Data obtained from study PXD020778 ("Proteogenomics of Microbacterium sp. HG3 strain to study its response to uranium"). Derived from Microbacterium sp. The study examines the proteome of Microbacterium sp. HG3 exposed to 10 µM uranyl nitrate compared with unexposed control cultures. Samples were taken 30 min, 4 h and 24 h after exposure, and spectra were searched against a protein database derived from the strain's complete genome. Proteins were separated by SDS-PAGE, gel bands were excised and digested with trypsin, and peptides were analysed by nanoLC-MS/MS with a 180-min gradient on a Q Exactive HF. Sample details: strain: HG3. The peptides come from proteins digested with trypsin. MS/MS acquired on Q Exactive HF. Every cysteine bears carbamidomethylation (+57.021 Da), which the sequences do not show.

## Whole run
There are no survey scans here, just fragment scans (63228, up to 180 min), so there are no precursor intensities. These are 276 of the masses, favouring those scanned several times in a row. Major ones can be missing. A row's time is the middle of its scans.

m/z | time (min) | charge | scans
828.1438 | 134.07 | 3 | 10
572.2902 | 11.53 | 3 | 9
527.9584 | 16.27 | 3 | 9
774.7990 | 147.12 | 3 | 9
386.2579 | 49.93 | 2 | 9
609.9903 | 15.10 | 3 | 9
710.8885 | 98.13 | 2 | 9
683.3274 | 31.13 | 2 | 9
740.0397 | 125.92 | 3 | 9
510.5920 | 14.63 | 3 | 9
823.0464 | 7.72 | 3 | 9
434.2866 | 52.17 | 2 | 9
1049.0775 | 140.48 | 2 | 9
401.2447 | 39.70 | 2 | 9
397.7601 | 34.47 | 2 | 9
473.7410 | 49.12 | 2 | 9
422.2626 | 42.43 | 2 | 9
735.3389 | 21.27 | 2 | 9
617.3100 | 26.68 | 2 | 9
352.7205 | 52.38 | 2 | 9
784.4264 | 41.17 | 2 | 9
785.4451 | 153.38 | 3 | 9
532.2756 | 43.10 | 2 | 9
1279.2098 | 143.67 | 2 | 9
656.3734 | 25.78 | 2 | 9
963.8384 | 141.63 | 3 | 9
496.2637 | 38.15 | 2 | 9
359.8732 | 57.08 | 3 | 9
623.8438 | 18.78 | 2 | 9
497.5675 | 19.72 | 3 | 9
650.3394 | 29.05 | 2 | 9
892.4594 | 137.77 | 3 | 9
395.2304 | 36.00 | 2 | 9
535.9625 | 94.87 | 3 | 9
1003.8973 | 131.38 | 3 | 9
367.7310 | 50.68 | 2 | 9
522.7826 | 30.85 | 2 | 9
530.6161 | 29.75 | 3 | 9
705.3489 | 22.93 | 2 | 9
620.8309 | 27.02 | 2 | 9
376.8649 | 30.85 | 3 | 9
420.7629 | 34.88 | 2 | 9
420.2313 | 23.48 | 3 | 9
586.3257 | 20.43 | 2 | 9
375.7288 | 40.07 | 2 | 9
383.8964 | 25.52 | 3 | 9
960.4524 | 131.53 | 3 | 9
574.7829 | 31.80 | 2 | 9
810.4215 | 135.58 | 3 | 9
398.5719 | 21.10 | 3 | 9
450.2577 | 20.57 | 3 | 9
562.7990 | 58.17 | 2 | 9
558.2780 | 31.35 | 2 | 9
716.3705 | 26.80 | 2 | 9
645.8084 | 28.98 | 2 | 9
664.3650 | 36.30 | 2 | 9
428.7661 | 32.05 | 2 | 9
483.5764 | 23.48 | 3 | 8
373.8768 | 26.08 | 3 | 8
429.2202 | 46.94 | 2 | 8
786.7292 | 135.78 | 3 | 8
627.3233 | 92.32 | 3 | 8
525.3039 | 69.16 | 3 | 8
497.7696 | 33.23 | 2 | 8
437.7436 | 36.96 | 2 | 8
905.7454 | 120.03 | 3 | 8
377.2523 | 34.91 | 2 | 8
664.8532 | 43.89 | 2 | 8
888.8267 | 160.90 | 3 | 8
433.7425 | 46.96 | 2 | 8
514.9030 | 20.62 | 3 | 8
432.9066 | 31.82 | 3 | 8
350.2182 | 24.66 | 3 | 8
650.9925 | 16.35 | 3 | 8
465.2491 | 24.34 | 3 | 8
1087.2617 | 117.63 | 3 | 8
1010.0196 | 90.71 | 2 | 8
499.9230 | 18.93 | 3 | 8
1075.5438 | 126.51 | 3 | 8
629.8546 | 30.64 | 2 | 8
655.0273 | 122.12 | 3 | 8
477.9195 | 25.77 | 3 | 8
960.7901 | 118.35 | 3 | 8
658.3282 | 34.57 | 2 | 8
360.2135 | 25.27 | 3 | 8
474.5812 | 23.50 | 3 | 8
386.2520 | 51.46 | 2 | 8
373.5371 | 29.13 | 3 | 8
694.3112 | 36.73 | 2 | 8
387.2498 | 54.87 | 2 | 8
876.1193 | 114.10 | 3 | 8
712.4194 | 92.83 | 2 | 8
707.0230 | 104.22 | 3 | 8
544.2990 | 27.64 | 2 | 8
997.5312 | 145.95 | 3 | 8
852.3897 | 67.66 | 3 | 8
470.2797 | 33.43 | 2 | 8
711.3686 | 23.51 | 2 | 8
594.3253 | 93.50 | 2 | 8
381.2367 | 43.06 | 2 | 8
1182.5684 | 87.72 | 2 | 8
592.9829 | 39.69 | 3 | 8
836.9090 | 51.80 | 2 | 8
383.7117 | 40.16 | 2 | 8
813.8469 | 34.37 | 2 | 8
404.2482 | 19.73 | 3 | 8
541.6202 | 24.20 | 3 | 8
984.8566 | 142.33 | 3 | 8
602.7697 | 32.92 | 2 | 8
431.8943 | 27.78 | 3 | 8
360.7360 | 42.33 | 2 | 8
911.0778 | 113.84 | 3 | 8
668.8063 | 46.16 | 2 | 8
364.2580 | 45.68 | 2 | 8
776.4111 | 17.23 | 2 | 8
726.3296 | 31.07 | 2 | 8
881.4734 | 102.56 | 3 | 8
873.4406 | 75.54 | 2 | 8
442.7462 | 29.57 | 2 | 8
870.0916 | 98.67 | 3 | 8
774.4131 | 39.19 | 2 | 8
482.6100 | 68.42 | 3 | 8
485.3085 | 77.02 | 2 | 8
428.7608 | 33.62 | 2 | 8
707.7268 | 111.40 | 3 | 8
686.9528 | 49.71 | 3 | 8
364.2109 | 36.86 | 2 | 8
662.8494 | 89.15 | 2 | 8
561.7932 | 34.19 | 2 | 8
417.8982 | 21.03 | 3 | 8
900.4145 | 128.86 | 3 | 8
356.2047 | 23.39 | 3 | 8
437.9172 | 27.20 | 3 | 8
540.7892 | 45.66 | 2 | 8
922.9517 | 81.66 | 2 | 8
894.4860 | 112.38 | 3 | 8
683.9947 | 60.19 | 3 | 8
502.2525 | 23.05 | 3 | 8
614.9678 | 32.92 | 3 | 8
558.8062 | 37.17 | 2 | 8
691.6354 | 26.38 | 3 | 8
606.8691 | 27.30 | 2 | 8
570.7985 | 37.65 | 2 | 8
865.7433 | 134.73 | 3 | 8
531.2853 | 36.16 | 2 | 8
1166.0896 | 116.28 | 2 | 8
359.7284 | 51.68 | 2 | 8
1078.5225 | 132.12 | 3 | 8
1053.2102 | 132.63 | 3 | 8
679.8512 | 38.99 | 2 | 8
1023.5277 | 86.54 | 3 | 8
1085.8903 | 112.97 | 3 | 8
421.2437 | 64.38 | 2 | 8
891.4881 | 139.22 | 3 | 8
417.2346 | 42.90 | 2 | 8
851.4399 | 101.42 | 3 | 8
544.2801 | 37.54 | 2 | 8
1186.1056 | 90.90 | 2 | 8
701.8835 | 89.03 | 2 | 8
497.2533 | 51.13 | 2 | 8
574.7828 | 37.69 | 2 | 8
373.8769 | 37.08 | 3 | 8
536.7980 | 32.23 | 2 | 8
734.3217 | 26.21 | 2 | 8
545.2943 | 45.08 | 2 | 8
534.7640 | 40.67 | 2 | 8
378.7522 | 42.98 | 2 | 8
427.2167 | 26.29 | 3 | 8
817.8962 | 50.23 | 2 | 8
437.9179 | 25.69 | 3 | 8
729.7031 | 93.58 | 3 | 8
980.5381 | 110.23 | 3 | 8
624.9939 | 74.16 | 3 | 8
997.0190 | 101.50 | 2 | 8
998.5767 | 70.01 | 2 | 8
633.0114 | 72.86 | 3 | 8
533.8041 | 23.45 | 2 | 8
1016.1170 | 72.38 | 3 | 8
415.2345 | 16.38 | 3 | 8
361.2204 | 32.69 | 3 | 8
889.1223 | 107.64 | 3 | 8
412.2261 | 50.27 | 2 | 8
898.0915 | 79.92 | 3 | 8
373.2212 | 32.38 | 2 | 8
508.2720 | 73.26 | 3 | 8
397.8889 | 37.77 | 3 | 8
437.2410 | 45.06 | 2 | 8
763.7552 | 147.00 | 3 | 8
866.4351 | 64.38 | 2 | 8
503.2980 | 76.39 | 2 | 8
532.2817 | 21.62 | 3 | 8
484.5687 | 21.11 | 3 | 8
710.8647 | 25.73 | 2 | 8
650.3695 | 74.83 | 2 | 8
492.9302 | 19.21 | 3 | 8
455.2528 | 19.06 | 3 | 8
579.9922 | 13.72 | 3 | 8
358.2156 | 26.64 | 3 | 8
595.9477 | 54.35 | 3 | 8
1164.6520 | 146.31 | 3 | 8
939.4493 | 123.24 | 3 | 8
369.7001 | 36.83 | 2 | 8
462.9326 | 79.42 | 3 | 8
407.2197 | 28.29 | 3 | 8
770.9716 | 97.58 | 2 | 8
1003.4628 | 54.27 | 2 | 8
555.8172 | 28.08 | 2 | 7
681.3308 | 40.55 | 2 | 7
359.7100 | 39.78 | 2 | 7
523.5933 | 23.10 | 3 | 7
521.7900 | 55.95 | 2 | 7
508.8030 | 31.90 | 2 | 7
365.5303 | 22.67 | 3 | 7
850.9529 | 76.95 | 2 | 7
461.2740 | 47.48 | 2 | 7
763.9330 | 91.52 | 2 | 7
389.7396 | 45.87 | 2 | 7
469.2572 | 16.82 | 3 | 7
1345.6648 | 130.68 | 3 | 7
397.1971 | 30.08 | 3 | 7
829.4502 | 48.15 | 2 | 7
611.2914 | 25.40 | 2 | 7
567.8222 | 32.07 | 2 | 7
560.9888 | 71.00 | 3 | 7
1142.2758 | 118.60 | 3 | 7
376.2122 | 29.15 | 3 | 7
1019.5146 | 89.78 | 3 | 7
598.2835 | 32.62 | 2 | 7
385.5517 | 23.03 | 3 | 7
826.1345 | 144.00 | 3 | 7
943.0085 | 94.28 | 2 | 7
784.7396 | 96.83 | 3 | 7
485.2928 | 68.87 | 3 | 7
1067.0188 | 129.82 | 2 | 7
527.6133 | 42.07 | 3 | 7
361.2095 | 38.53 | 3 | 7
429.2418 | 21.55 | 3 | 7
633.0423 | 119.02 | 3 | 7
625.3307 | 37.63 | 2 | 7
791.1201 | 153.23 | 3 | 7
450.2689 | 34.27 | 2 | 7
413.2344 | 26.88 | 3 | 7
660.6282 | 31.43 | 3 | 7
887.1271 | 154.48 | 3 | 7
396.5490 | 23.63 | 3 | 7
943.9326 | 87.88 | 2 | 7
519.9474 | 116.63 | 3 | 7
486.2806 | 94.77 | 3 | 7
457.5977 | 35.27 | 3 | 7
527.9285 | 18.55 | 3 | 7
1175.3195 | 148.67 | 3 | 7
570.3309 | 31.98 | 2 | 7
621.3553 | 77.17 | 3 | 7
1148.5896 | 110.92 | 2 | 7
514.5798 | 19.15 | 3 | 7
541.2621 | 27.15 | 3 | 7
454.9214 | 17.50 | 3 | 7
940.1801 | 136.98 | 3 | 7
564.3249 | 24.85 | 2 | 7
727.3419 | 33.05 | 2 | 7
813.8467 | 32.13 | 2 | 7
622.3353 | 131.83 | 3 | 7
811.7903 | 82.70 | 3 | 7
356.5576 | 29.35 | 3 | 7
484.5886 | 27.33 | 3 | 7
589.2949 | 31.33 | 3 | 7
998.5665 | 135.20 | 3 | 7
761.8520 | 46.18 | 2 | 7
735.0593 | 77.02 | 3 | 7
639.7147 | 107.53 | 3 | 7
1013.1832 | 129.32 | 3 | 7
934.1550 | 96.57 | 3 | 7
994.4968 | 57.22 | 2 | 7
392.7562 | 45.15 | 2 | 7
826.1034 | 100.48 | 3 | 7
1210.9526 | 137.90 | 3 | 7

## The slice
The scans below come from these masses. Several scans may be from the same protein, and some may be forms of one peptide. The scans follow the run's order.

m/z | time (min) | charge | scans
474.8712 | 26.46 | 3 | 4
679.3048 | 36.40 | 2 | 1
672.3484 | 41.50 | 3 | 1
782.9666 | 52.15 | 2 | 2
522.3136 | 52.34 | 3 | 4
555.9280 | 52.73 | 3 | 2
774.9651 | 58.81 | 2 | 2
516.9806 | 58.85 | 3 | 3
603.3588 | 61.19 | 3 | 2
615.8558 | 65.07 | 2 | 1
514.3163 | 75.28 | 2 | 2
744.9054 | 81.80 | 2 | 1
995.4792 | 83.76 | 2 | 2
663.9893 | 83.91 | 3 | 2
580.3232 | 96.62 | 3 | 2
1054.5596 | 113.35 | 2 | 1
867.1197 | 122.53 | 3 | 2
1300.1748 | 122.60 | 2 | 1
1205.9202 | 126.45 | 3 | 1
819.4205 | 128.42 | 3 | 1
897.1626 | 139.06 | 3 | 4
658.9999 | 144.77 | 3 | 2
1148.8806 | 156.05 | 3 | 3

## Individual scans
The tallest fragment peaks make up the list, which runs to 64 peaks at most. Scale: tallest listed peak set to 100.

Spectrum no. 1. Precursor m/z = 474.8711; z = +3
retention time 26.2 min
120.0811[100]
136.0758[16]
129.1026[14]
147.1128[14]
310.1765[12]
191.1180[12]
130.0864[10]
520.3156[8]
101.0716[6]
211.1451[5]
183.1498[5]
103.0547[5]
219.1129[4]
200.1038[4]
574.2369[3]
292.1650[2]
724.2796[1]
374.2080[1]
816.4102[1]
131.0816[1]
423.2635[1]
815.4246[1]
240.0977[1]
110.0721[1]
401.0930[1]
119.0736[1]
Possible sequences:
- TPNPCM(+15.99)RCNEK	60%
- none of these	40%
Peak annotations:
120.0811[100] [n/a]
136.0758[16] [n/a]
129.1026[14] [y1-H2O]
147.1128[14] [y1]
310.1765[12] [n/a]
191.1180[12] [n/a]
130.0864[10] [y1-NH3]
520.3156[8] [n/a]
101.0716[6] [n/a]
211.1451[5] [n/a]
183.1498[5] [n/a]
103.0547[5] [n/a]
219.1129[4] [n/a]
200.1038[4] [n/a]
574.2369[3] [b9++]
292.1650[2] [n/a]
724.2796[1] [n/a]
374.2080[1] [n/a]
816.4102[1] [n/a]
131.0816[1] [n/a]
423.2635[1] [n/a]
815.4246[1] [n/a]
240.0977[1] [n/a]
110.0721[1] [n/a]
401.0930[1] [n/a]
119.0736[1] [n/a]

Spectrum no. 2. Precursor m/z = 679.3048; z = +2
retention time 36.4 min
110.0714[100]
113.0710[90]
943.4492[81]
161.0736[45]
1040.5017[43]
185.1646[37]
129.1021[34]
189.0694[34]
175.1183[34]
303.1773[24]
Possible sequences:
- GMEPPADEIDGAR	90%
Peak annotations:
110.0714[100] [n/a]
113.0710[90] [n/a]
943.4492[81] [y9]
161.0736[45] [a2]
1040.5017[43] [y10]
185.1646[37] [n/a]
129.1021[34] [n/a]
189.0694[34] [b2]
175.1183[34] [y1]
303.1773[24] [y3]

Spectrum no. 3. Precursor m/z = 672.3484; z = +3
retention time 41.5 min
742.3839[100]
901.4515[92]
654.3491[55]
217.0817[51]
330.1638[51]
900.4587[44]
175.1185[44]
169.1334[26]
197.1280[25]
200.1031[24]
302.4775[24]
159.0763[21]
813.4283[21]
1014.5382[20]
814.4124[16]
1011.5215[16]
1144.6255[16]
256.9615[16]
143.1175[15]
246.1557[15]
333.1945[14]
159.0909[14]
Possible sequences: not identified

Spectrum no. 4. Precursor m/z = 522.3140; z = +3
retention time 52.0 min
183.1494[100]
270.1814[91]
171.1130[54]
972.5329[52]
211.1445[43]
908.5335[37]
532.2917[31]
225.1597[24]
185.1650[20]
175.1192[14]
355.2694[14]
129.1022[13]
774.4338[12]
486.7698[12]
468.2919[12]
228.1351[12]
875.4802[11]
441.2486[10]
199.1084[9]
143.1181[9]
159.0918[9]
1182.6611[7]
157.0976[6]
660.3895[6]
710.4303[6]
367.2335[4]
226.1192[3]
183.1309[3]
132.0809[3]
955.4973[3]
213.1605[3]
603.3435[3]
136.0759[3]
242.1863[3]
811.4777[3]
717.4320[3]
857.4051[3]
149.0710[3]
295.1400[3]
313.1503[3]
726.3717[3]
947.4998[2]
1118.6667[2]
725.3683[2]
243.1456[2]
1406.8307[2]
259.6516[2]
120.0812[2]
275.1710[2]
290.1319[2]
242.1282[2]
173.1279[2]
Possible sequences:
- LGVIPIPTNKPM(+15.99)IR	99%
Peak annotations:
183.1494[100] [internal IP-CO]
270.1814[91] [b3]
171.1130[54] [b2]
972.5329[52] [y8]
211.1445[43] [internal IP]
908.5335[37] [y8-CH4SO]
532.2917[31] [y4]
225.1597[24] [n/a]
185.1650[20] [internal VI-CO]
175.1192[14] [y1]
355.2694[14] [n/a]
129.1022[13] [internal GV-CO]
774.4338[12] [y6]
486.7698[12] [y8++]
468.2919[12] [y4-CH4SO]
228.1351[12] [n/a]
875.4802[11] [y7]
441.2486[10] [internal PTNK]
199.1084[9] [internal PT]
143.1181[9] [a2]
159.0918[9] [n/a]
1182.6611[7] [y10]
157.0976[6] [internal GV]
660.3895[6] [y5]
710.4303[6] [y6-CH4SO]
367.2335[4] [internal GVIP]
226.1192[3] [n/a]
183.1309[3] [n/a]
132.0809[3] [n/a]
955.4973[3] [y8-NH3]
213.1605[3] [internal VI]
603.3435[3] [n/a]
136.0759[3] [n/a]
242.1863[3] [a3]
811.4777[3] [y7-CH4SO]
717.4320[3] [n/a]
857.4051[3] [n/a]
149.0710[3] [n/a]
295.1400[3] [internal PTN-H2O]
313.1503[3] [internal PTN]
726.3717[3] [n/a]
947.4998[2] [n/a]
1118.6667[2] [y10-CH4SO]
725.3683[2] [n/a]
243.1456[2] [internal NK]
1406.8307[2] [n/a]
259.6516[2] [n/a]
120.0812[2] [n/a]
275.1710[2] [n/a]
290.1319[2] [n/a]
242.1282[2] [n/a]
173.1279[2] [n/a]

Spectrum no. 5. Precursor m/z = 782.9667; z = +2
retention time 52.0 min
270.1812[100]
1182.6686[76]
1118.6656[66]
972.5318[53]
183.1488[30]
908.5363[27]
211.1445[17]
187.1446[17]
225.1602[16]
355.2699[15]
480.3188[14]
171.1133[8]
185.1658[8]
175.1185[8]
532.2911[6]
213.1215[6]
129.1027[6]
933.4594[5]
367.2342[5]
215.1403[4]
Same neutral mass as scan 4, at another charge and at about the same time. The peaks in common include scan 4's b2, b3, y1, y4, y8 and y10.
Possible sequences:
- LGVIPIPTNKPM(+15.99)IR	99%
Peak annotations:
270.1812[100] [b3]
1182.6686[76] [y10]
1118.6656[66] [y10-CH4SO]
972.5318[53] [y8]
183.1488[30] [internal IP-CO]
908.5363[27] [y8-CH4SO]
211.1445[17] [internal IP]
187.1446[17] [n/a]
225.1602[16] [n/a]
355.2699[15] [n/a]
480.3188[14] [b5]
171.1133[8] [b2]
185.1658[8] [n/a]
175.1185[8] [y1]
532.2911[6] [y4]
213.1215[6] [n/a]
129.1027[6] [n/a]
933.4594[5] [n/a]
367.2342[5] [internal GVIP]
215.1403[4] [n/a]

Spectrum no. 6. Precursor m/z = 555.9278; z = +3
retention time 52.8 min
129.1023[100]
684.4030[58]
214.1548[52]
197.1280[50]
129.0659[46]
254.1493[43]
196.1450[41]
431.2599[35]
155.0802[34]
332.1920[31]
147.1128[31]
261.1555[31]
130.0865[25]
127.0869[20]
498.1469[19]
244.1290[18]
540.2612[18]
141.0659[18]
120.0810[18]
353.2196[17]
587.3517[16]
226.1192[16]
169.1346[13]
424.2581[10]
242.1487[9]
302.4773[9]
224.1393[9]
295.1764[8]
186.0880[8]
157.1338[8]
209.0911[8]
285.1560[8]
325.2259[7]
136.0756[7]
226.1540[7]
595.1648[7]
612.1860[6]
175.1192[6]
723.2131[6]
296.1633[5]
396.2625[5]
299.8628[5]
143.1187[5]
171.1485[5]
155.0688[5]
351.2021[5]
Possible sequences: no peptide assigned

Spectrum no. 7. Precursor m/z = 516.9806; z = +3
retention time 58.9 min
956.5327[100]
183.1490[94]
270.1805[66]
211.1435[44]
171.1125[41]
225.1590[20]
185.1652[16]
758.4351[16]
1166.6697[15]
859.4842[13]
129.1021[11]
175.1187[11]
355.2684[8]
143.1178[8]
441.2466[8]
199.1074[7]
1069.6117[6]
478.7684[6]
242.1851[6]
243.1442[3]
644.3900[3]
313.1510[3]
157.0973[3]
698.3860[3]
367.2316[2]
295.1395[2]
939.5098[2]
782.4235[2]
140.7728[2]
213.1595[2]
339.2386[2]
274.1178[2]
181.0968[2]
Compared with scan 5, this peptide measures about 16.00 Da lighter. The peaks in common include that scan's b2, b3 and y1. Shifted by that mass: scan 5's y8 to 956.5327, y10 to 1166.6697.
Possible sequences:
- LGVIPIPTNKPMIR	99%
Peak annotations:
956.5327[100] [y8]
183.1490[94] [internal IP-CO]
270.1805[66] [b3]
211.1435[44] [internal IP]
171.1125[41] [b2]
225.1590[20] [n/a]
185.1652[16] [internal VI-CO]
758.4351[16] [y6]
1166.6697[15] [y10]
859.4842[13] [y7]
129.1021[11] [internal GV-CO]
175.1187[11] [y1]
355.2684[8] [n/a]
143.1178[8] [a2]
441.2466[8] [internal PTNK]
199.1074[7] [internal PT]
1069.6117[6] [y9]
478.7684[6] [y8++]
242.1851[6] [a3]
243.1442[3] [internal NK]
644.3900[3] [y5]
313.1510[3] [internal PTN]
157.0973[3] [internal GV]
698.3860[3] [n/a]
367.2316[2] [internal GVIP]
295.1395[2] [internal PTN-H2O]
939.5098[2] [y8-NH3]
782.4235[2] [n/a]
140.7728[2] [n/a]
213.1595[2] [internal VI]
339.2386[2] [n/a]
274.1178[2] [n/a]
181.0968[2] [internal PT-H2O]

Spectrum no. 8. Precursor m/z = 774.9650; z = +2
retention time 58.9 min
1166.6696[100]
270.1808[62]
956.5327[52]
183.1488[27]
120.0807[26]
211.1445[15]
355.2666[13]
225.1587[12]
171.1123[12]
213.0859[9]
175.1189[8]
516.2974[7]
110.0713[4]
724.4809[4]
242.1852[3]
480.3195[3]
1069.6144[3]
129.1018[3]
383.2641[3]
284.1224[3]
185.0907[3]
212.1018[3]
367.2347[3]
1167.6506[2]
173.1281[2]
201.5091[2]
Same neutral mass as scan 7, at another charge and at about the same time. The peaks in common include scan 7's b2, b3, y1, y8, y9 and y10.
Possible sequences:
- LGVIPIPTNKPMIR	99%
Peak annotations:
1166.6696[100] [y10]
270.1808[62] [b3]
956.5327[52] [y8]
183.1488[27] [internal IP-CO]
120.0807[26] [n/a]
211.1445[15] [internal IP]
355.2666[13] [n/a]
225.1587[12] [n/a]
171.1123[12] [b2]
213.0859[9] [n/a]
175.1189[8] [y1]
516.2974[7] [y4]
110.0713[4] [n/a]
724.4809[4] [n/a]
242.1852[3] [a3]
480.3195[3] [b5]
1069.6144[3] [y9]
129.1018[3] [n/a]
383.2641[3] [b4]
284.1224[3] [n/a]
185.0907[3] [n/a]
212.1018[3] [n/a]
367.2347[3] [internal GVIP]
1167.6506[2] [n/a]
173.1281[2] [n/a]
201.5091[2] [n/a]

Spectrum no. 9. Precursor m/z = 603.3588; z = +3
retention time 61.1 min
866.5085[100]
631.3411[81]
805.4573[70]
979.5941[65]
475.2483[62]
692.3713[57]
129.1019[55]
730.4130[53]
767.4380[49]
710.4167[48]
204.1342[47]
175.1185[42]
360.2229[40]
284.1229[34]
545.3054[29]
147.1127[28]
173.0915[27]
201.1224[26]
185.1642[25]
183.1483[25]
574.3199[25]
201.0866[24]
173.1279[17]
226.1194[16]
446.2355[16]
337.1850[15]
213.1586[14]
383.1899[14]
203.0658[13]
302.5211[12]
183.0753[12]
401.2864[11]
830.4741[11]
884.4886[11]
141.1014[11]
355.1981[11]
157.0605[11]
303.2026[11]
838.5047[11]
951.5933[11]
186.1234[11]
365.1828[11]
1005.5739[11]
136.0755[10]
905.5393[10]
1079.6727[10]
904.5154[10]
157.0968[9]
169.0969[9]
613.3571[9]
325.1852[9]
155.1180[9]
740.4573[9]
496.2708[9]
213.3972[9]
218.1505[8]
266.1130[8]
Possible sequences:
- LTERPAVVLVVGVN(+0.98)GVGK	99%
Peak annotations:
866.5085[100] [b8]
631.3411[81] [y7]
805.4573[70] [n/a]
979.5941[65] [b9]
475.2483[62] [y5]
692.3713[57] [n/a]
129.1019[55] [y1-H2O]
730.4130[53] [y8]
767.4380[49] [b7]
710.4167[48] [n/a]
204.1342[47] [y2]
175.1185[42] [n/a]
360.2229[40] [y4]
284.1229[34] [n/a]
545.3054[29] [n/a]
147.1127[28] [y1]
173.0915[27] [n/a]
201.1224[26] [n/a]
185.1642[25] [internal VL-CO]
183.1483[25] [n/a]
574.3199[25] [y6]
201.0866[24] [n/a]
173.1279[17] [n/a]
226.1194[16] [n/a]
446.2355[16] [n/a]
337.1850[15] [n/a]
213.1586[14] [internal VL]
383.1899[14] [n/a]
203.0658[13] [n/a]
302.5211[12] [n/a]
183.0753[12] [n/a]
401.2864[11] [n/a]
830.4741[11] [n/a]
884.4886[11] [n/a]
141.1014[11] [internal PA-CO]
355.1981[11] [n/a]
157.0605[11] [n/a]
303.2026[11] [y3]
838.5047[11] [n/a]
951.5933[11] [a9]
186.1234[11] [y2-H2O]
365.1828[11] [n/a]
1005.5739[11] [n/a]
136.0755[10] [n/a]
905.5393[10] [n/a]
1079.6727[10] [n/a]
904.5154[10] [n/a]
157.0968[9] [internal VG]
169.0969[9] [internal PA]
613.3571[9] [n/a]
325.1852[9] [n/a]
155.1180[9] [n/a]
740.4573[9] [n/a]
496.2708[9] [n/a]
213.3972[9] [n/a]
218.1505[8] [n/a]
266.1130[8] [n/a]

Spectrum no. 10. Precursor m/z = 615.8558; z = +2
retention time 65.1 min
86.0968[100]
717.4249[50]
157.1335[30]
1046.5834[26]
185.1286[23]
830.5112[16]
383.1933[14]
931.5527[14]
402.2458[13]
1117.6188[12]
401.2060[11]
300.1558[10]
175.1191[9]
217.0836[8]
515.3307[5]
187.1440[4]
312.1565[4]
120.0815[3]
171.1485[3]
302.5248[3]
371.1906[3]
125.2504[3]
Possible sequences:
- IADTITTLGLGR	99%
Peak annotations:
86.0968[100] [Imm-L/I]
717.4249[50] [y7]
157.1335[30] [a2]
1046.5834[26] [y10]
185.1286[23] [b2]
830.5112[16] [y8]
383.1933[14] [b4-H2O]
931.5527[14] [y9]
402.2458[13] [y4]
1117.6188[12] [y11]
401.2060[11] [b4]
300.1558[10] [b3]
175.1191[9] [y1]
217.0836[8] [internal DT]
515.3307[5] [y5]
187.1440[4] [n/a]
312.1565[4] [n/a]
120.0815[3] [n/a]
171.1485[3] [n/a]
302.5248[3] [n/a]
371.1906[3] [n/a]
125.2504[3] [n/a]

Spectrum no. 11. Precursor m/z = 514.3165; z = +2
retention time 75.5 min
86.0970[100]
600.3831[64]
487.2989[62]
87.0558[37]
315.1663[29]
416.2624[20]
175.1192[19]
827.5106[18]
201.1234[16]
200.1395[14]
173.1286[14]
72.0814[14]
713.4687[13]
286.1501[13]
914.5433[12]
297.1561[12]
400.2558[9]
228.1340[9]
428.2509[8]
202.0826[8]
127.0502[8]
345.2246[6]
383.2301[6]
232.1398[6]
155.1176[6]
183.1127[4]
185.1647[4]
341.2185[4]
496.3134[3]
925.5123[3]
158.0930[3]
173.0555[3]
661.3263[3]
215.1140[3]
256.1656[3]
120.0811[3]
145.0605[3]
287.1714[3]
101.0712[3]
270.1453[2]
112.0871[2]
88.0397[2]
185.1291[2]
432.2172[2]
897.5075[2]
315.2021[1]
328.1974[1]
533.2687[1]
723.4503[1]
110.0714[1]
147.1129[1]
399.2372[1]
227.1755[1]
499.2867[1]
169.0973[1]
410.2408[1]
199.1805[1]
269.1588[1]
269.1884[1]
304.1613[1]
Possible sequences:
- LSNLLAALGR	99%
Peak annotations:
86.0970[100] [Imm-L/I]
600.3831[64] [y6]
487.2989[62] [y5]
87.0558[37] [Imm-N]
315.1663[29] [b3]
416.2624[20] [y4]
175.1192[19] [y1]
827.5106[18] [y8]
201.1234[16] [b2]
200.1395[14] [internal NL-CO]
173.1286[14] [a2]
72.0814[14] [n/a]
713.4687[13] [y7]
286.1501[13] [n/a]
914.5433[12] [y9]
297.1561[12] [b3-H2O]
400.2558[9] [a4]
228.1340[9] [internal NL]
428.2509[8] [b4]
202.0826[8] [internal SN]
127.0502[8] [n/a]
345.2246[6] [y3]
383.2301[6] [n/a]
232.1398[6] [y2]
155.1176[6] [n/a]
183.1127[4] [b2-H2O]
185.1647[4] [n/a]
341.2185[4] [internal NLL]
496.3134[3] [n/a]
925.5123[3] [n/a]
158.0930[3] [y1-NH3]
173.0555[3] [n/a]
661.3263[3] [n/a]
215.1140[3] [y2-NH3]
256.1656[3] [internal LAA]
120.0811[3] [n/a]
145.0605[3] [n/a]
287.1714[3] [a3]
101.0712[3] [n/a]
270.1453[2] [n/a]
112.0871[2] [Imm-R-NH3]
88.0397[2] [n/a]
185.1291[2] [internal LA]
432.2172[2] [n/a]
897.5075[2] [y9-NH3]
315.2021[1] [n/a]
328.1974[1] [y3-NH3]
533.2687[1] [n/a]
723.4503[1] [n/a]
110.0714[1] [n/a]
147.1129[1] [n/a]
399.2372[1] [y4-NH3]
227.1755[1] [internal LL]
499.2867[1] [n/a]
169.0973[1] [n/a]
410.2408[1] [b4-H2O]
199.1805[1] [internal LL-CO]
269.1588[1] [n/a]
269.1884[1] [n/a]
304.1613[1] [n/a]

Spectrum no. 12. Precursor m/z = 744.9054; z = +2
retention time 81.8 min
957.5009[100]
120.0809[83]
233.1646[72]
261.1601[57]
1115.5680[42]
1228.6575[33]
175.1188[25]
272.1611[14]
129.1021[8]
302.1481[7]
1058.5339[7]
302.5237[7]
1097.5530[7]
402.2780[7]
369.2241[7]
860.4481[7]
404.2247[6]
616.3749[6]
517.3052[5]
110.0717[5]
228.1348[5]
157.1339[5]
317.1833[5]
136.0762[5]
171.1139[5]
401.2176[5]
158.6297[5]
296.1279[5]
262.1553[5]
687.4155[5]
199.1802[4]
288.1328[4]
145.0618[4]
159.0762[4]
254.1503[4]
Possible sequences:
- FLLGTPDEVLQTR	99%
Peak annotations:
957.5009[100] [y8]
120.0809[83] [Imm-F]
233.1646[72] [a2]
261.1601[57] [b2]
1115.5680[42] [y10]
1228.6575[33] [y11]
175.1188[25] [y1]
272.1611[14] [internal LGT]
129.1021[8] [n/a]
302.1481[7] [n/a]
1058.5339[7] [y9]
302.5237[7] [n/a]
1097.5530[7] [y10-H2O]
402.2780[7] [n/a]
369.2241[7] [n/a]
860.4481[7] [y7]
404.2247[6] [y3]
616.3749[6] [y5]
517.3052[5] [y4]
110.0717[5] [n/a]
228.1348[5] [n/a]
157.1339[5] [n/a]
317.1833[5] [n/a]
136.0762[5] [n/a]
171.1139[5] [internal LG]
401.2176[5] [n/a]
158.6297[5] [n/a]
296.1279[5] [n/a]
262.1553[5] [n/a]
687.4155[5] [n/a]
199.1802[4] [n/a]
288.1328[4] [n/a]
145.0618[4] [n/a]
159.0762[4] [internal GT]
254.1503[4] [internal LGT-H2O]

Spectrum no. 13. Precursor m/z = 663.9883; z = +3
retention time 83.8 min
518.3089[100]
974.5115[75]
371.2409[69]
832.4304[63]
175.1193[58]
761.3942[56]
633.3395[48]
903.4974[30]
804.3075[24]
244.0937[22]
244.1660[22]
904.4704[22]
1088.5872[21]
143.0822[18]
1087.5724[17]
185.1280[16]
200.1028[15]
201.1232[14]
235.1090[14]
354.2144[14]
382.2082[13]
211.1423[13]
Possible sequences:
- GADTDDSAAVIAAAQDFPVR	99%
Peak annotations:
518.3089[100] [y4]
974.5115[75] [y9]
371.2409[69] [y3]
832.4304[63] [y7]
175.1193[58] [y1]
761.3942[56] [y6]
633.3395[48] [y5]
903.4974[30] [n/a]
804.3075[24] [b9]
244.0937[22] [b3]
244.1660[22] [n/a]
904.4704[22] [n/a]
1088.5872[21] [n/a]
143.0822[18] [internal AA]
1087.5724[17] [n/a]
185.1280[16] [internal IA]
200.1028[15] [internal AQ]
201.1232[14] [n/a]
235.1090[14] [n/a]
354.2144[14] [y3-NH3]
382.2082[13] [n/a]
211.1423[13] [n/a]

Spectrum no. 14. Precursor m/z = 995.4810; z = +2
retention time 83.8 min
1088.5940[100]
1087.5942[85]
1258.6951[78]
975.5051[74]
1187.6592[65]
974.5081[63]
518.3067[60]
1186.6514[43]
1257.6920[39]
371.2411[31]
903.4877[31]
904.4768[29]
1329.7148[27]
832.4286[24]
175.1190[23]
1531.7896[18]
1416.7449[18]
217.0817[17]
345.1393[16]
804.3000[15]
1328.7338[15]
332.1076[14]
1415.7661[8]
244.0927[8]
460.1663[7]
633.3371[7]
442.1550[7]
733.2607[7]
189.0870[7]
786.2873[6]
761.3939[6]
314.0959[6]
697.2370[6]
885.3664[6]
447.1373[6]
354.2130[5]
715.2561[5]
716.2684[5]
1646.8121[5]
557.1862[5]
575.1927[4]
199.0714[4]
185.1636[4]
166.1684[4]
The same neutral mass as scan 13, in a different charge state and at about the same time. The peaks in common include that scan's b9, y1, y3, y4, y5, y6, y7 and y9.
Possible sequences:
- GADTDDSAAVIAAAQDFPVR	99%
Peak annotations:
1088.5940[100] [y10 isotope]
1087.5942[85] [y10]
1258.6951[78] [n/a]
975.5051[74] [y9 isotope]
1187.6592[65] [n/a]
974.5081[63] [y9]
518.3067[60] [y4]
1186.6514[43] [y11]
1257.6920[39] [y12]
371.2411[31] [y3]
903.4877[31] [n/a]
904.4768[29] [n/a]
1329.7148[27] [n/a]
832.4286[24] [y7]
175.1190[23] [y1]
1531.7896[18] [n/a]
1416.7449[18] [n/a]
217.0817[17] [internal DT]
345.1393[16] [b4]
804.3000[15] [b9]
1328.7338[15] [y13]
332.1076[14] [internal DTD]
1415.7661[8] [y14]
244.0927[8] [b3]
460.1663[7] [b5]
633.3371[7] [y5]
442.1550[7] [b5-H2O]
733.2607[7] [b8]
189.0870[7] [internal DT-CO]
786.2873[6] [b9-H2O]
761.3939[6] [y6]
314.0959[6] [internal DTD-H2O]
697.2370[6] [n/a]
885.3664[6] [b10-H2O]
447.1373[6] [internal DTDD]
354.2130[5] [y3-NH3]
715.2561[5] [b8-H2O]
716.2684[5] [n/a]
1646.8121[5] [n/a]
557.1862[5] [b6-H2O]
575.1927[4] [b6]
199.0714[4] [internal DT-H2O]
185.1636[4] [n/a]
166.1684[4] [n/a]

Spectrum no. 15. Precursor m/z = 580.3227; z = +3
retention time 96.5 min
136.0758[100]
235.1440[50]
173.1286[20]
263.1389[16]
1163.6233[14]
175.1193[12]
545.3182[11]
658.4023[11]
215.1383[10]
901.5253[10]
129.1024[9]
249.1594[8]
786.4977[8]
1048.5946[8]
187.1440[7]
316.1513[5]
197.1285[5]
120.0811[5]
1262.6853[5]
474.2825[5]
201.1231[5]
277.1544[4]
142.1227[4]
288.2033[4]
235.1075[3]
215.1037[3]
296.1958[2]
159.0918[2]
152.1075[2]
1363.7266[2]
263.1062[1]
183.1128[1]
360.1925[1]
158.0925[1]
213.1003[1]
Possible sequences:
- VYLTVDFDKLAWIR	99%
Peak annotations:
136.0758[100] [Imm-Y]
235.1440[50] [a2]
173.1286[20] [internal TV-CO]
263.1389[16] [b2]
1163.6233[14] [y9]
175.1193[12] [y1]
545.3182[11] [y4]
658.4023[11] [y5]
215.1383[10] [internal LT]
901.5253[10] [y7]
129.1024[9] [n/a]
249.1594[8] [internal YL-CO]
786.4977[8] [y6]
1048.5946[8] [y8]
187.1440[7] [internal LT-CO]
316.1513[5] [internal TVD]
197.1285[5] [internal LT-H2O]
120.0811[5] [Imm-F]
1262.6853[5] [y10]
474.2825[5] [y3]
201.1231[5] [internal TV]
277.1544[4] [internal YL]
142.1227[4] [n/a]
288.2033[4] [y2]
235.1075[3] [n/a]
215.1037[3] [internal VD]
296.1958[2] [n/a]
159.0918[2] [Imm-W]
152.1075[2] [n/a]
1363.7266[2] [y11]
263.1062[1] [n/a]
183.1128[1] [internal TV-H2O]
360.1925[1] [n/a]
158.0925[1] [y1-NH3]
213.1003[1] [n/a]

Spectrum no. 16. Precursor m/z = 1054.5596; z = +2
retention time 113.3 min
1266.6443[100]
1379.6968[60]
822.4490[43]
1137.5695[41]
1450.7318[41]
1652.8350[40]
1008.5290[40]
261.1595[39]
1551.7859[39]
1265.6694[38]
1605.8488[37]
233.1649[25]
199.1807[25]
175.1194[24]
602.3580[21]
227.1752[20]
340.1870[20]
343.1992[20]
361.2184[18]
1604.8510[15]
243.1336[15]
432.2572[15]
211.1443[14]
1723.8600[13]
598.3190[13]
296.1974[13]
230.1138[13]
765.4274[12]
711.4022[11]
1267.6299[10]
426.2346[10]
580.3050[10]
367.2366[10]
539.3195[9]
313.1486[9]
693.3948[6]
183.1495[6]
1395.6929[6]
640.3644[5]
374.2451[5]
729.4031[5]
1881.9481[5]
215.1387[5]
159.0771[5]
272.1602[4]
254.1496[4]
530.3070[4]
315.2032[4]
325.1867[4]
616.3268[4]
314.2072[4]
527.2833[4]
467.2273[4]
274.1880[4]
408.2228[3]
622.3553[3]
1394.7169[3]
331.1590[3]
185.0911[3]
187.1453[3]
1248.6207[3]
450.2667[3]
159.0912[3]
Possible sequences:
- ILSAATTALEEWGYGLASVR	99%
Peak annotations:
1266.6443[100] [n/a]
1379.6968[60] [y12]
822.4490[43] [y8]
1137.5695[41] [y10]
1450.7318[41] [y13]
1652.8350[40] [y15]
1008.5290[40] [y9]
261.1595[39] [n/a]
1551.7859[39] [y14]
1265.6694[38] [n/a]
1605.8488[37] [n/a]
233.1649[25] [n/a]
199.1807[25] [a2]
175.1194[24] [y1]
602.3580[21] [y6]
227.1752[20] [b2]
340.1870[20] [n/a]
343.1992[20] [internal LSAA]
361.2184[18] [y3]
1604.8510[15] [n/a]
243.1336[15] [internal LE]
432.2572[15] [y4]
211.1443[14] [n/a]
1723.8600[13] [y16]
598.3190[13] [n/a]
296.1974[13] [b3-H2O]
230.1138[13] [internal SAA]
765.4274[12] [y7]
711.4022[11] [b8-H2O]
1267.6299[10] [n/a]
426.2346[10] [n/a]
580.3050[10] [n/a]
367.2366[10] [b4-H2O]
539.3195[9] [b6-H2O]
313.1486[9] [n/a]
693.3948[6] [n/a]
183.1495[6] [n/a]
1395.6929[6] [n/a]
640.3644[5] [b7-H2O]
374.2451[5] [n/a]
729.4031[5] [n/a]
1881.9481[5] [y18]
215.1387[5] [internal LE-CO]
159.0771[5] [internal SA]
272.1602[4] [internal LSA]
254.1496[4] [internal LSA-H2O]
530.3070[4] [n/a]
315.2032[4] [n/a]
325.1867[4] [n/a]
616.3268[4] [n/a]
314.2072[4] [b3]
527.2833[4] [n/a]
467.2273[4] [n/a]
274.1880[4] [y2]
408.2228[3] [n/a]
622.3553[3] [n/a]
1394.7169[3] [n/a]
331.1590[3] [internal SAAT]
185.0911[3] [n/a]
187.1453[3] [n/a]
1248.6207[3] [n/a]
450.2667[3] [n/a]
159.0912[3] [Imm-W]
Looks chimeric with: FIIEPLEPGFGYTIGNALR/2 at m/z 1054.07, with 261.1595 = b2, 374.2451 = b3, 530.3070 = y5, 1265.6694 = y12, 1394.7169 = y13, 1604.8510 = y15

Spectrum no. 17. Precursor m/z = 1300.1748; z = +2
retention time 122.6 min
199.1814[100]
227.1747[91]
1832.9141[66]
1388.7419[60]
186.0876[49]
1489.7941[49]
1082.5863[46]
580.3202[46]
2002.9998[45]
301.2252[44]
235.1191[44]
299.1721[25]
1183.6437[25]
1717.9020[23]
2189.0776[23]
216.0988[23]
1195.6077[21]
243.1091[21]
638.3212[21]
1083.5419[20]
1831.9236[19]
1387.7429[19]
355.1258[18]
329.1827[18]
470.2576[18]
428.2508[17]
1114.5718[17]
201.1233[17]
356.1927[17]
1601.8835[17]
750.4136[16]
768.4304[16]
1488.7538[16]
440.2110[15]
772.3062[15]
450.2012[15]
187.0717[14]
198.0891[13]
Possible sequences:
- LLGQGEGIDDLTGFTPHVFVQSLVG	90%
Peak annotations:
199.1814[100] [a2]
227.1747[91] [b2]
1832.9141[66] [b18-H2O]
1388.7419[60] [n/a]
186.0876[49] [internal GQ]
1489.7941[49] [n/a]
1082.5863[46] [y10]
580.3202[46] [b6-H2O]
2002.9998[45] [n/a]
301.2252[44] [n/a]
235.1191[44] [internal PH]
299.1721[25] [internal LGQ]
1183.6437[25] [y11]
1717.9020[23] [n/a]
2189.0776[23] [n/a]
216.0988[23] [internal QS]
1195.6077[21] [b12-NH3]
243.1091[21] [internal GQG]
638.3212[21] [b7-NH3]
1083.5419[20] [n/a]
1831.9236[19] [y17]
1387.7429[19] [y13]
355.1258[18] [n/a]
329.1827[18] [internal QSL]
470.2576[18] [n/a]
428.2508[17] [internal VQSL]
1114.5718[17] [n/a]
201.1233[17] [internal SL]
356.1927[17] [internal LGQG]
1601.8835[17] [y15]
750.4136[16] [b8-H2O]
768.4304[16] [b8]
1488.7538[16] [n/a]
440.2110[15] [n/a]
772.3062[15] [n/a]
450.2012[15] [n/a]
187.0717[14] [internal GE]
198.0891[13] [internal QS-H2O]

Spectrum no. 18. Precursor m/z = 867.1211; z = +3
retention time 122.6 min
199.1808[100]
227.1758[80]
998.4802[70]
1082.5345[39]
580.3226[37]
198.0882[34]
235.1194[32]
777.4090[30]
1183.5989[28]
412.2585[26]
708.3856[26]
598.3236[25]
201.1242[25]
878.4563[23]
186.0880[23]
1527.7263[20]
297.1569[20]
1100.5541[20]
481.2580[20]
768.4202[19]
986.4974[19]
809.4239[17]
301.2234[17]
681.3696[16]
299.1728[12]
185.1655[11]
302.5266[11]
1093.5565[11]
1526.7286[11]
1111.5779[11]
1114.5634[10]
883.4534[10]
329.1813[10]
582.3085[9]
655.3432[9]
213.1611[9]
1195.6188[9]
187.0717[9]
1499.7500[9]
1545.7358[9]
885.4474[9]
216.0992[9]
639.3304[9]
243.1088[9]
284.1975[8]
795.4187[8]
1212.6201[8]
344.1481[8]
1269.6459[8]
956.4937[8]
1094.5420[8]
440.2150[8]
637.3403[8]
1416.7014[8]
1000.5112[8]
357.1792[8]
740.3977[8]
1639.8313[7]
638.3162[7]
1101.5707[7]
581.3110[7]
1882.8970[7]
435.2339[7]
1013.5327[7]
Possible sequences:
- LLGQGEGIDDLTGFTPHVFVQSLVG	99%
Peak annotations:
199.1808[100] [a2]
227.1758[80] [b2]
998.4802[70] [b10]
1082.5345[39] [n/a]
580.3226[37] [internal PHVFV]
198.0882[34] [n/a]
235.1194[32] [n/a]
777.4090[30] [n/a]
1183.5989[28] [n/a]
412.2585[26] [b4]
708.3856[26] [internal PHVFVQ]
598.3236[25] [b6]
201.1242[25] [n/a]
878.4563[23] [n/a]
186.0880[23] [n/a]
1527.7263[20] [n/a]
297.1569[20] [n/a]
1100.5541[20] [n/a]
481.2580[20] [internal PHVF]
768.4202[19] [b8]
986.4974[19] [n/a]
809.4239[17] [n/a]
301.2234[17] [n/a]
681.3696[16] [n/a]
299.1728[12] [internal LGQ]
185.1655[11] [n/a]
302.5266[11] [n/a]
1093.5565[11] [b11-H2O]
1526.7286[11] [n/a]
1111.5779[11] [b11]
1114.5634[10] [n/a]
883.4534[10] [b9]
329.1813[10] [internal QSL]
582.3085[9] [n/a]
655.3432[9] [b7]
213.1611[9] [n/a]
1195.6188[9] [n/a]
187.0717[9] [n/a]
1499.7500[9] [b15-H2O]
1545.7358[9] [n/a]
885.4474[9] [n/a]
216.0992[9] [n/a]
639.3304[9] [n/a]
243.1088[9] [internal GQG]
284.1975[8] [b3]
795.4187[8] [n/a]
1212.6201[8] [b12]
344.1481[8] [internal IDD]
1269.6459[8] [b13]
956.4937[8] [n/a]
1094.5420[8] [y21++]
440.2150[8] [n/a]
637.3403[8] [b7-H2O]
1416.7014[8] [b14]
1000.5112[8] [n/a]
357.1792[8] [internal GEGI]
740.3977[8] [n/a]
1639.8313[7] [n/a]
638.3162[7] [b7-NH3]
1101.5707[7] [n/a]
581.3110[7] [n/a]
1882.8970[7] [n/a]
435.2339[7] [internal TPHV]
1013.5327[7] [n/a]

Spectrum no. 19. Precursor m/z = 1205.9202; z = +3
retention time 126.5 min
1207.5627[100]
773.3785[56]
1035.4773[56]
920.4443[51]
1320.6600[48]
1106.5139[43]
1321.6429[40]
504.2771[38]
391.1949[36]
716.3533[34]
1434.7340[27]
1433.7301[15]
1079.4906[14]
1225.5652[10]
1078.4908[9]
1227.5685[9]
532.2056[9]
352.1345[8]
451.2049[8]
Possible sequences:
- GM(+15.99)FVKPTIDETTWEDLETALITADFGPDISER at M+2	90%
Peak annotations:
1207.5627[100] [y11]
773.3785[56] [y7]
1035.4773[56] [y9]
920.4443[51] [y8]
1320.6600[48] [y12]
1106.5139[43] [y10]
1321.6429[40] [n/a]
504.2771[38] [y4]
391.1949[36] [y3]
716.3533[34] [y6]
1434.7340[27] [y13 isotope]
1433.7301[15] [y13]
1079.4906[14] [n/a]
1225.5652[10] [n/a]
1078.4908[9] [n/a]
1227.5685[9] [n/a]
532.2056[9] [internal TWED]
352.1345[8] [b3]
451.2049[8] [b4]

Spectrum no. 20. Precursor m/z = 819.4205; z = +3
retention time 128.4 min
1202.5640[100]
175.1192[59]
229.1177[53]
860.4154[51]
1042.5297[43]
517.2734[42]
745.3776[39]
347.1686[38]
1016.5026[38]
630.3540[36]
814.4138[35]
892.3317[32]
Possible sequences:
- PVGFDGAGIVEVLGEGVDDLAVGDR	90%
Peak annotations:
1202.5640[100] [y12]
175.1192[59] [y1]
229.1177[53] [internal VE]
860.4154[51] [y8]
1042.5297[43] [b11]
517.2734[42] [y5]
745.3776[39] [y7]
347.1686[38] [y3]
1016.5026[38] [y10]
630.3540[36] [y6]
814.4138[35] [b9]
892.3317[32] [n/a]

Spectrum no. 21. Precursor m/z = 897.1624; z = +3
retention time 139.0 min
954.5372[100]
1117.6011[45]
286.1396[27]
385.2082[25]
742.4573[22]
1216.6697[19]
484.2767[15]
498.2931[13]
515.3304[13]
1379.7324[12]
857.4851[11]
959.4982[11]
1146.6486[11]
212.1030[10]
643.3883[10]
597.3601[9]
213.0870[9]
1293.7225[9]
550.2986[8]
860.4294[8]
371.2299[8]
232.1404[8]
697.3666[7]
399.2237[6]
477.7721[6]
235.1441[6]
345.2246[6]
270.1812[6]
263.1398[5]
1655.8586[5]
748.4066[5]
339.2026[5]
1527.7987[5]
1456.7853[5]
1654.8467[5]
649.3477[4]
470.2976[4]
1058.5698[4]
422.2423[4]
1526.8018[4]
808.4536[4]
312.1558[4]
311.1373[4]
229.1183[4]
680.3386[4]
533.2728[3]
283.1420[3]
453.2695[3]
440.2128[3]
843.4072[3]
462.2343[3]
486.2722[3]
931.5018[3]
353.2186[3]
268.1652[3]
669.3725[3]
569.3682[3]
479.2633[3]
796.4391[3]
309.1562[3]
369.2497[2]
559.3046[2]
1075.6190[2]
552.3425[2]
Possible sequences: unassigned

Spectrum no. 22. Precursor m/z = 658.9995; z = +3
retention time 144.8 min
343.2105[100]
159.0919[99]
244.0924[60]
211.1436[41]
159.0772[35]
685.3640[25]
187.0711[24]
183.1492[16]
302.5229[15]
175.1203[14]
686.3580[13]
Possible sequences:
- DAGAPLVFWFWGGIDPAR	90%
Peak annotations:
343.2105[100] [y3]
159.0919[99] [Imm-W]
244.0924[60] [b3]
211.1436[41] [internal PL]
159.0772[35] [a2]
685.3640[25] [y7]
187.0711[24] [b2]
183.1492[16] [internal PL-CO]
302.5229[15] [n/a]
175.1203[14] [y1]
686.3580[13] [n/a]

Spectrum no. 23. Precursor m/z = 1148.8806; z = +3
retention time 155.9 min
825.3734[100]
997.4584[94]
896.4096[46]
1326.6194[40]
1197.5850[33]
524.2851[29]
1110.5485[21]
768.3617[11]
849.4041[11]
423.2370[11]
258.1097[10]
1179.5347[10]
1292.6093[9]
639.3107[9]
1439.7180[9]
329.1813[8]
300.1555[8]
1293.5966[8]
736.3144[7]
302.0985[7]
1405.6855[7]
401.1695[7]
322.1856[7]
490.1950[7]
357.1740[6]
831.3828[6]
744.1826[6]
Possible sequences:
- AEGVSYEIGSGELLEGIDDAIESLTAGEDTTFR	99%
Peak annotations:
825.3734[100] [y7]
997.4584[94] [y9]
896.4096[46] [y8]
1326.6194[40] [y12]
1197.5850[33] [y11]
524.2851[29] [y4]
1110.5485[21] [y10]
768.3617[11] [y6]
849.4041[11] [b8]
423.2370[11] [y3]
258.1097[10] [b3]
1179.5347[10] [b12]
1292.6093[9] [b13]
639.3107[9] [y5]
1439.7180[9] [y13]
329.1813[8] [a4]
300.1555[8] [internal EIG]
1293.5966[8] [n/a]
736.3144[7] [b7]
302.0985[7] [internal DDA]
1405.6855[7] [b14]
401.1695[7] [internal GIDD]
322.1856[7] [y2]
490.1950[7] [n/a]
357.1740[6] [b4]
831.3828[6] [b8-H2O]
744.1826[6] [n/a]

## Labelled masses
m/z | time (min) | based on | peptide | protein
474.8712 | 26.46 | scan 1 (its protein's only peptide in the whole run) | TPNPCM(+15.99)RCNEK (uncertain) | mnmA, if the peptide is right (rests on one peptide)
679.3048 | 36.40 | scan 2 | GMEPPADEIDGAR | -
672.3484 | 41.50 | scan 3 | unknown | -
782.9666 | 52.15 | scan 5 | LGVIPIPTNKPM(+15.99)IR | -
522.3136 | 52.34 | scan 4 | LGVIPIPTNKPM(+15.99)IR | -
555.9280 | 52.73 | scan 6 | unknown | -
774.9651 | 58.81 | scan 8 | LGVIPIPTNKPMIR | -
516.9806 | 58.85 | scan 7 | LGVIPIPTNKPMIR | -
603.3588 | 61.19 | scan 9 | LTERPAVVLVVGVN(+0.98)GVGK | ftsY
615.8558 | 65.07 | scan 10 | IADTITTLGLGR | Oxidoreductase (A0A4Y4B859)
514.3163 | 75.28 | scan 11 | LSNLLAALGR | -
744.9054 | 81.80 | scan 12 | FLLGTPDEVLQTR | Metal ABC transporter ATP-binding protein (A0AAD3ZZ03)
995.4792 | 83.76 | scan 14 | GADTDDSAAVIAAAQDFPVR | -
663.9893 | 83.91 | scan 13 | GADTDDSAAVIAAAQDFPVR | -
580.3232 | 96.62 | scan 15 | VYLTVDFDKLAWIR | -
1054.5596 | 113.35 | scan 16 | ILSAATTALEEWGYGLASVR | -
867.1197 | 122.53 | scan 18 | LLGQGEGIDDLTGFTPHVFVQSLVG | ftsY
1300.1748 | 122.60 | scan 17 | LLGQGEGIDDLTGFTPHVFVQSLVG | ftsY
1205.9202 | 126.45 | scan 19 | GM(+15.99)FVKPTIDETTWEDLETALITADFGPDISER at M+2 | ftsY
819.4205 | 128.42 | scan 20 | PVGFDGAGIVEVLGEGVDDLAVGDR | -
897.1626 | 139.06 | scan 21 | unknown | -
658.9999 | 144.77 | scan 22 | DAGAPLVFWFWGGIDPAR | -
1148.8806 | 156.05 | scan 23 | AEGVSYEIGSGELLEGIDDAIESLTAGEDTTFR | -

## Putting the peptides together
- Scans 9, 17, 18 and 19: 3 peptides of Signal recognition particle receptor FtsY (ftsY, A0A4Y4B6J2, Microbacterium maritypicum). These scans cover residues 14-45, 86-103 and 266-290 of its 290 residues.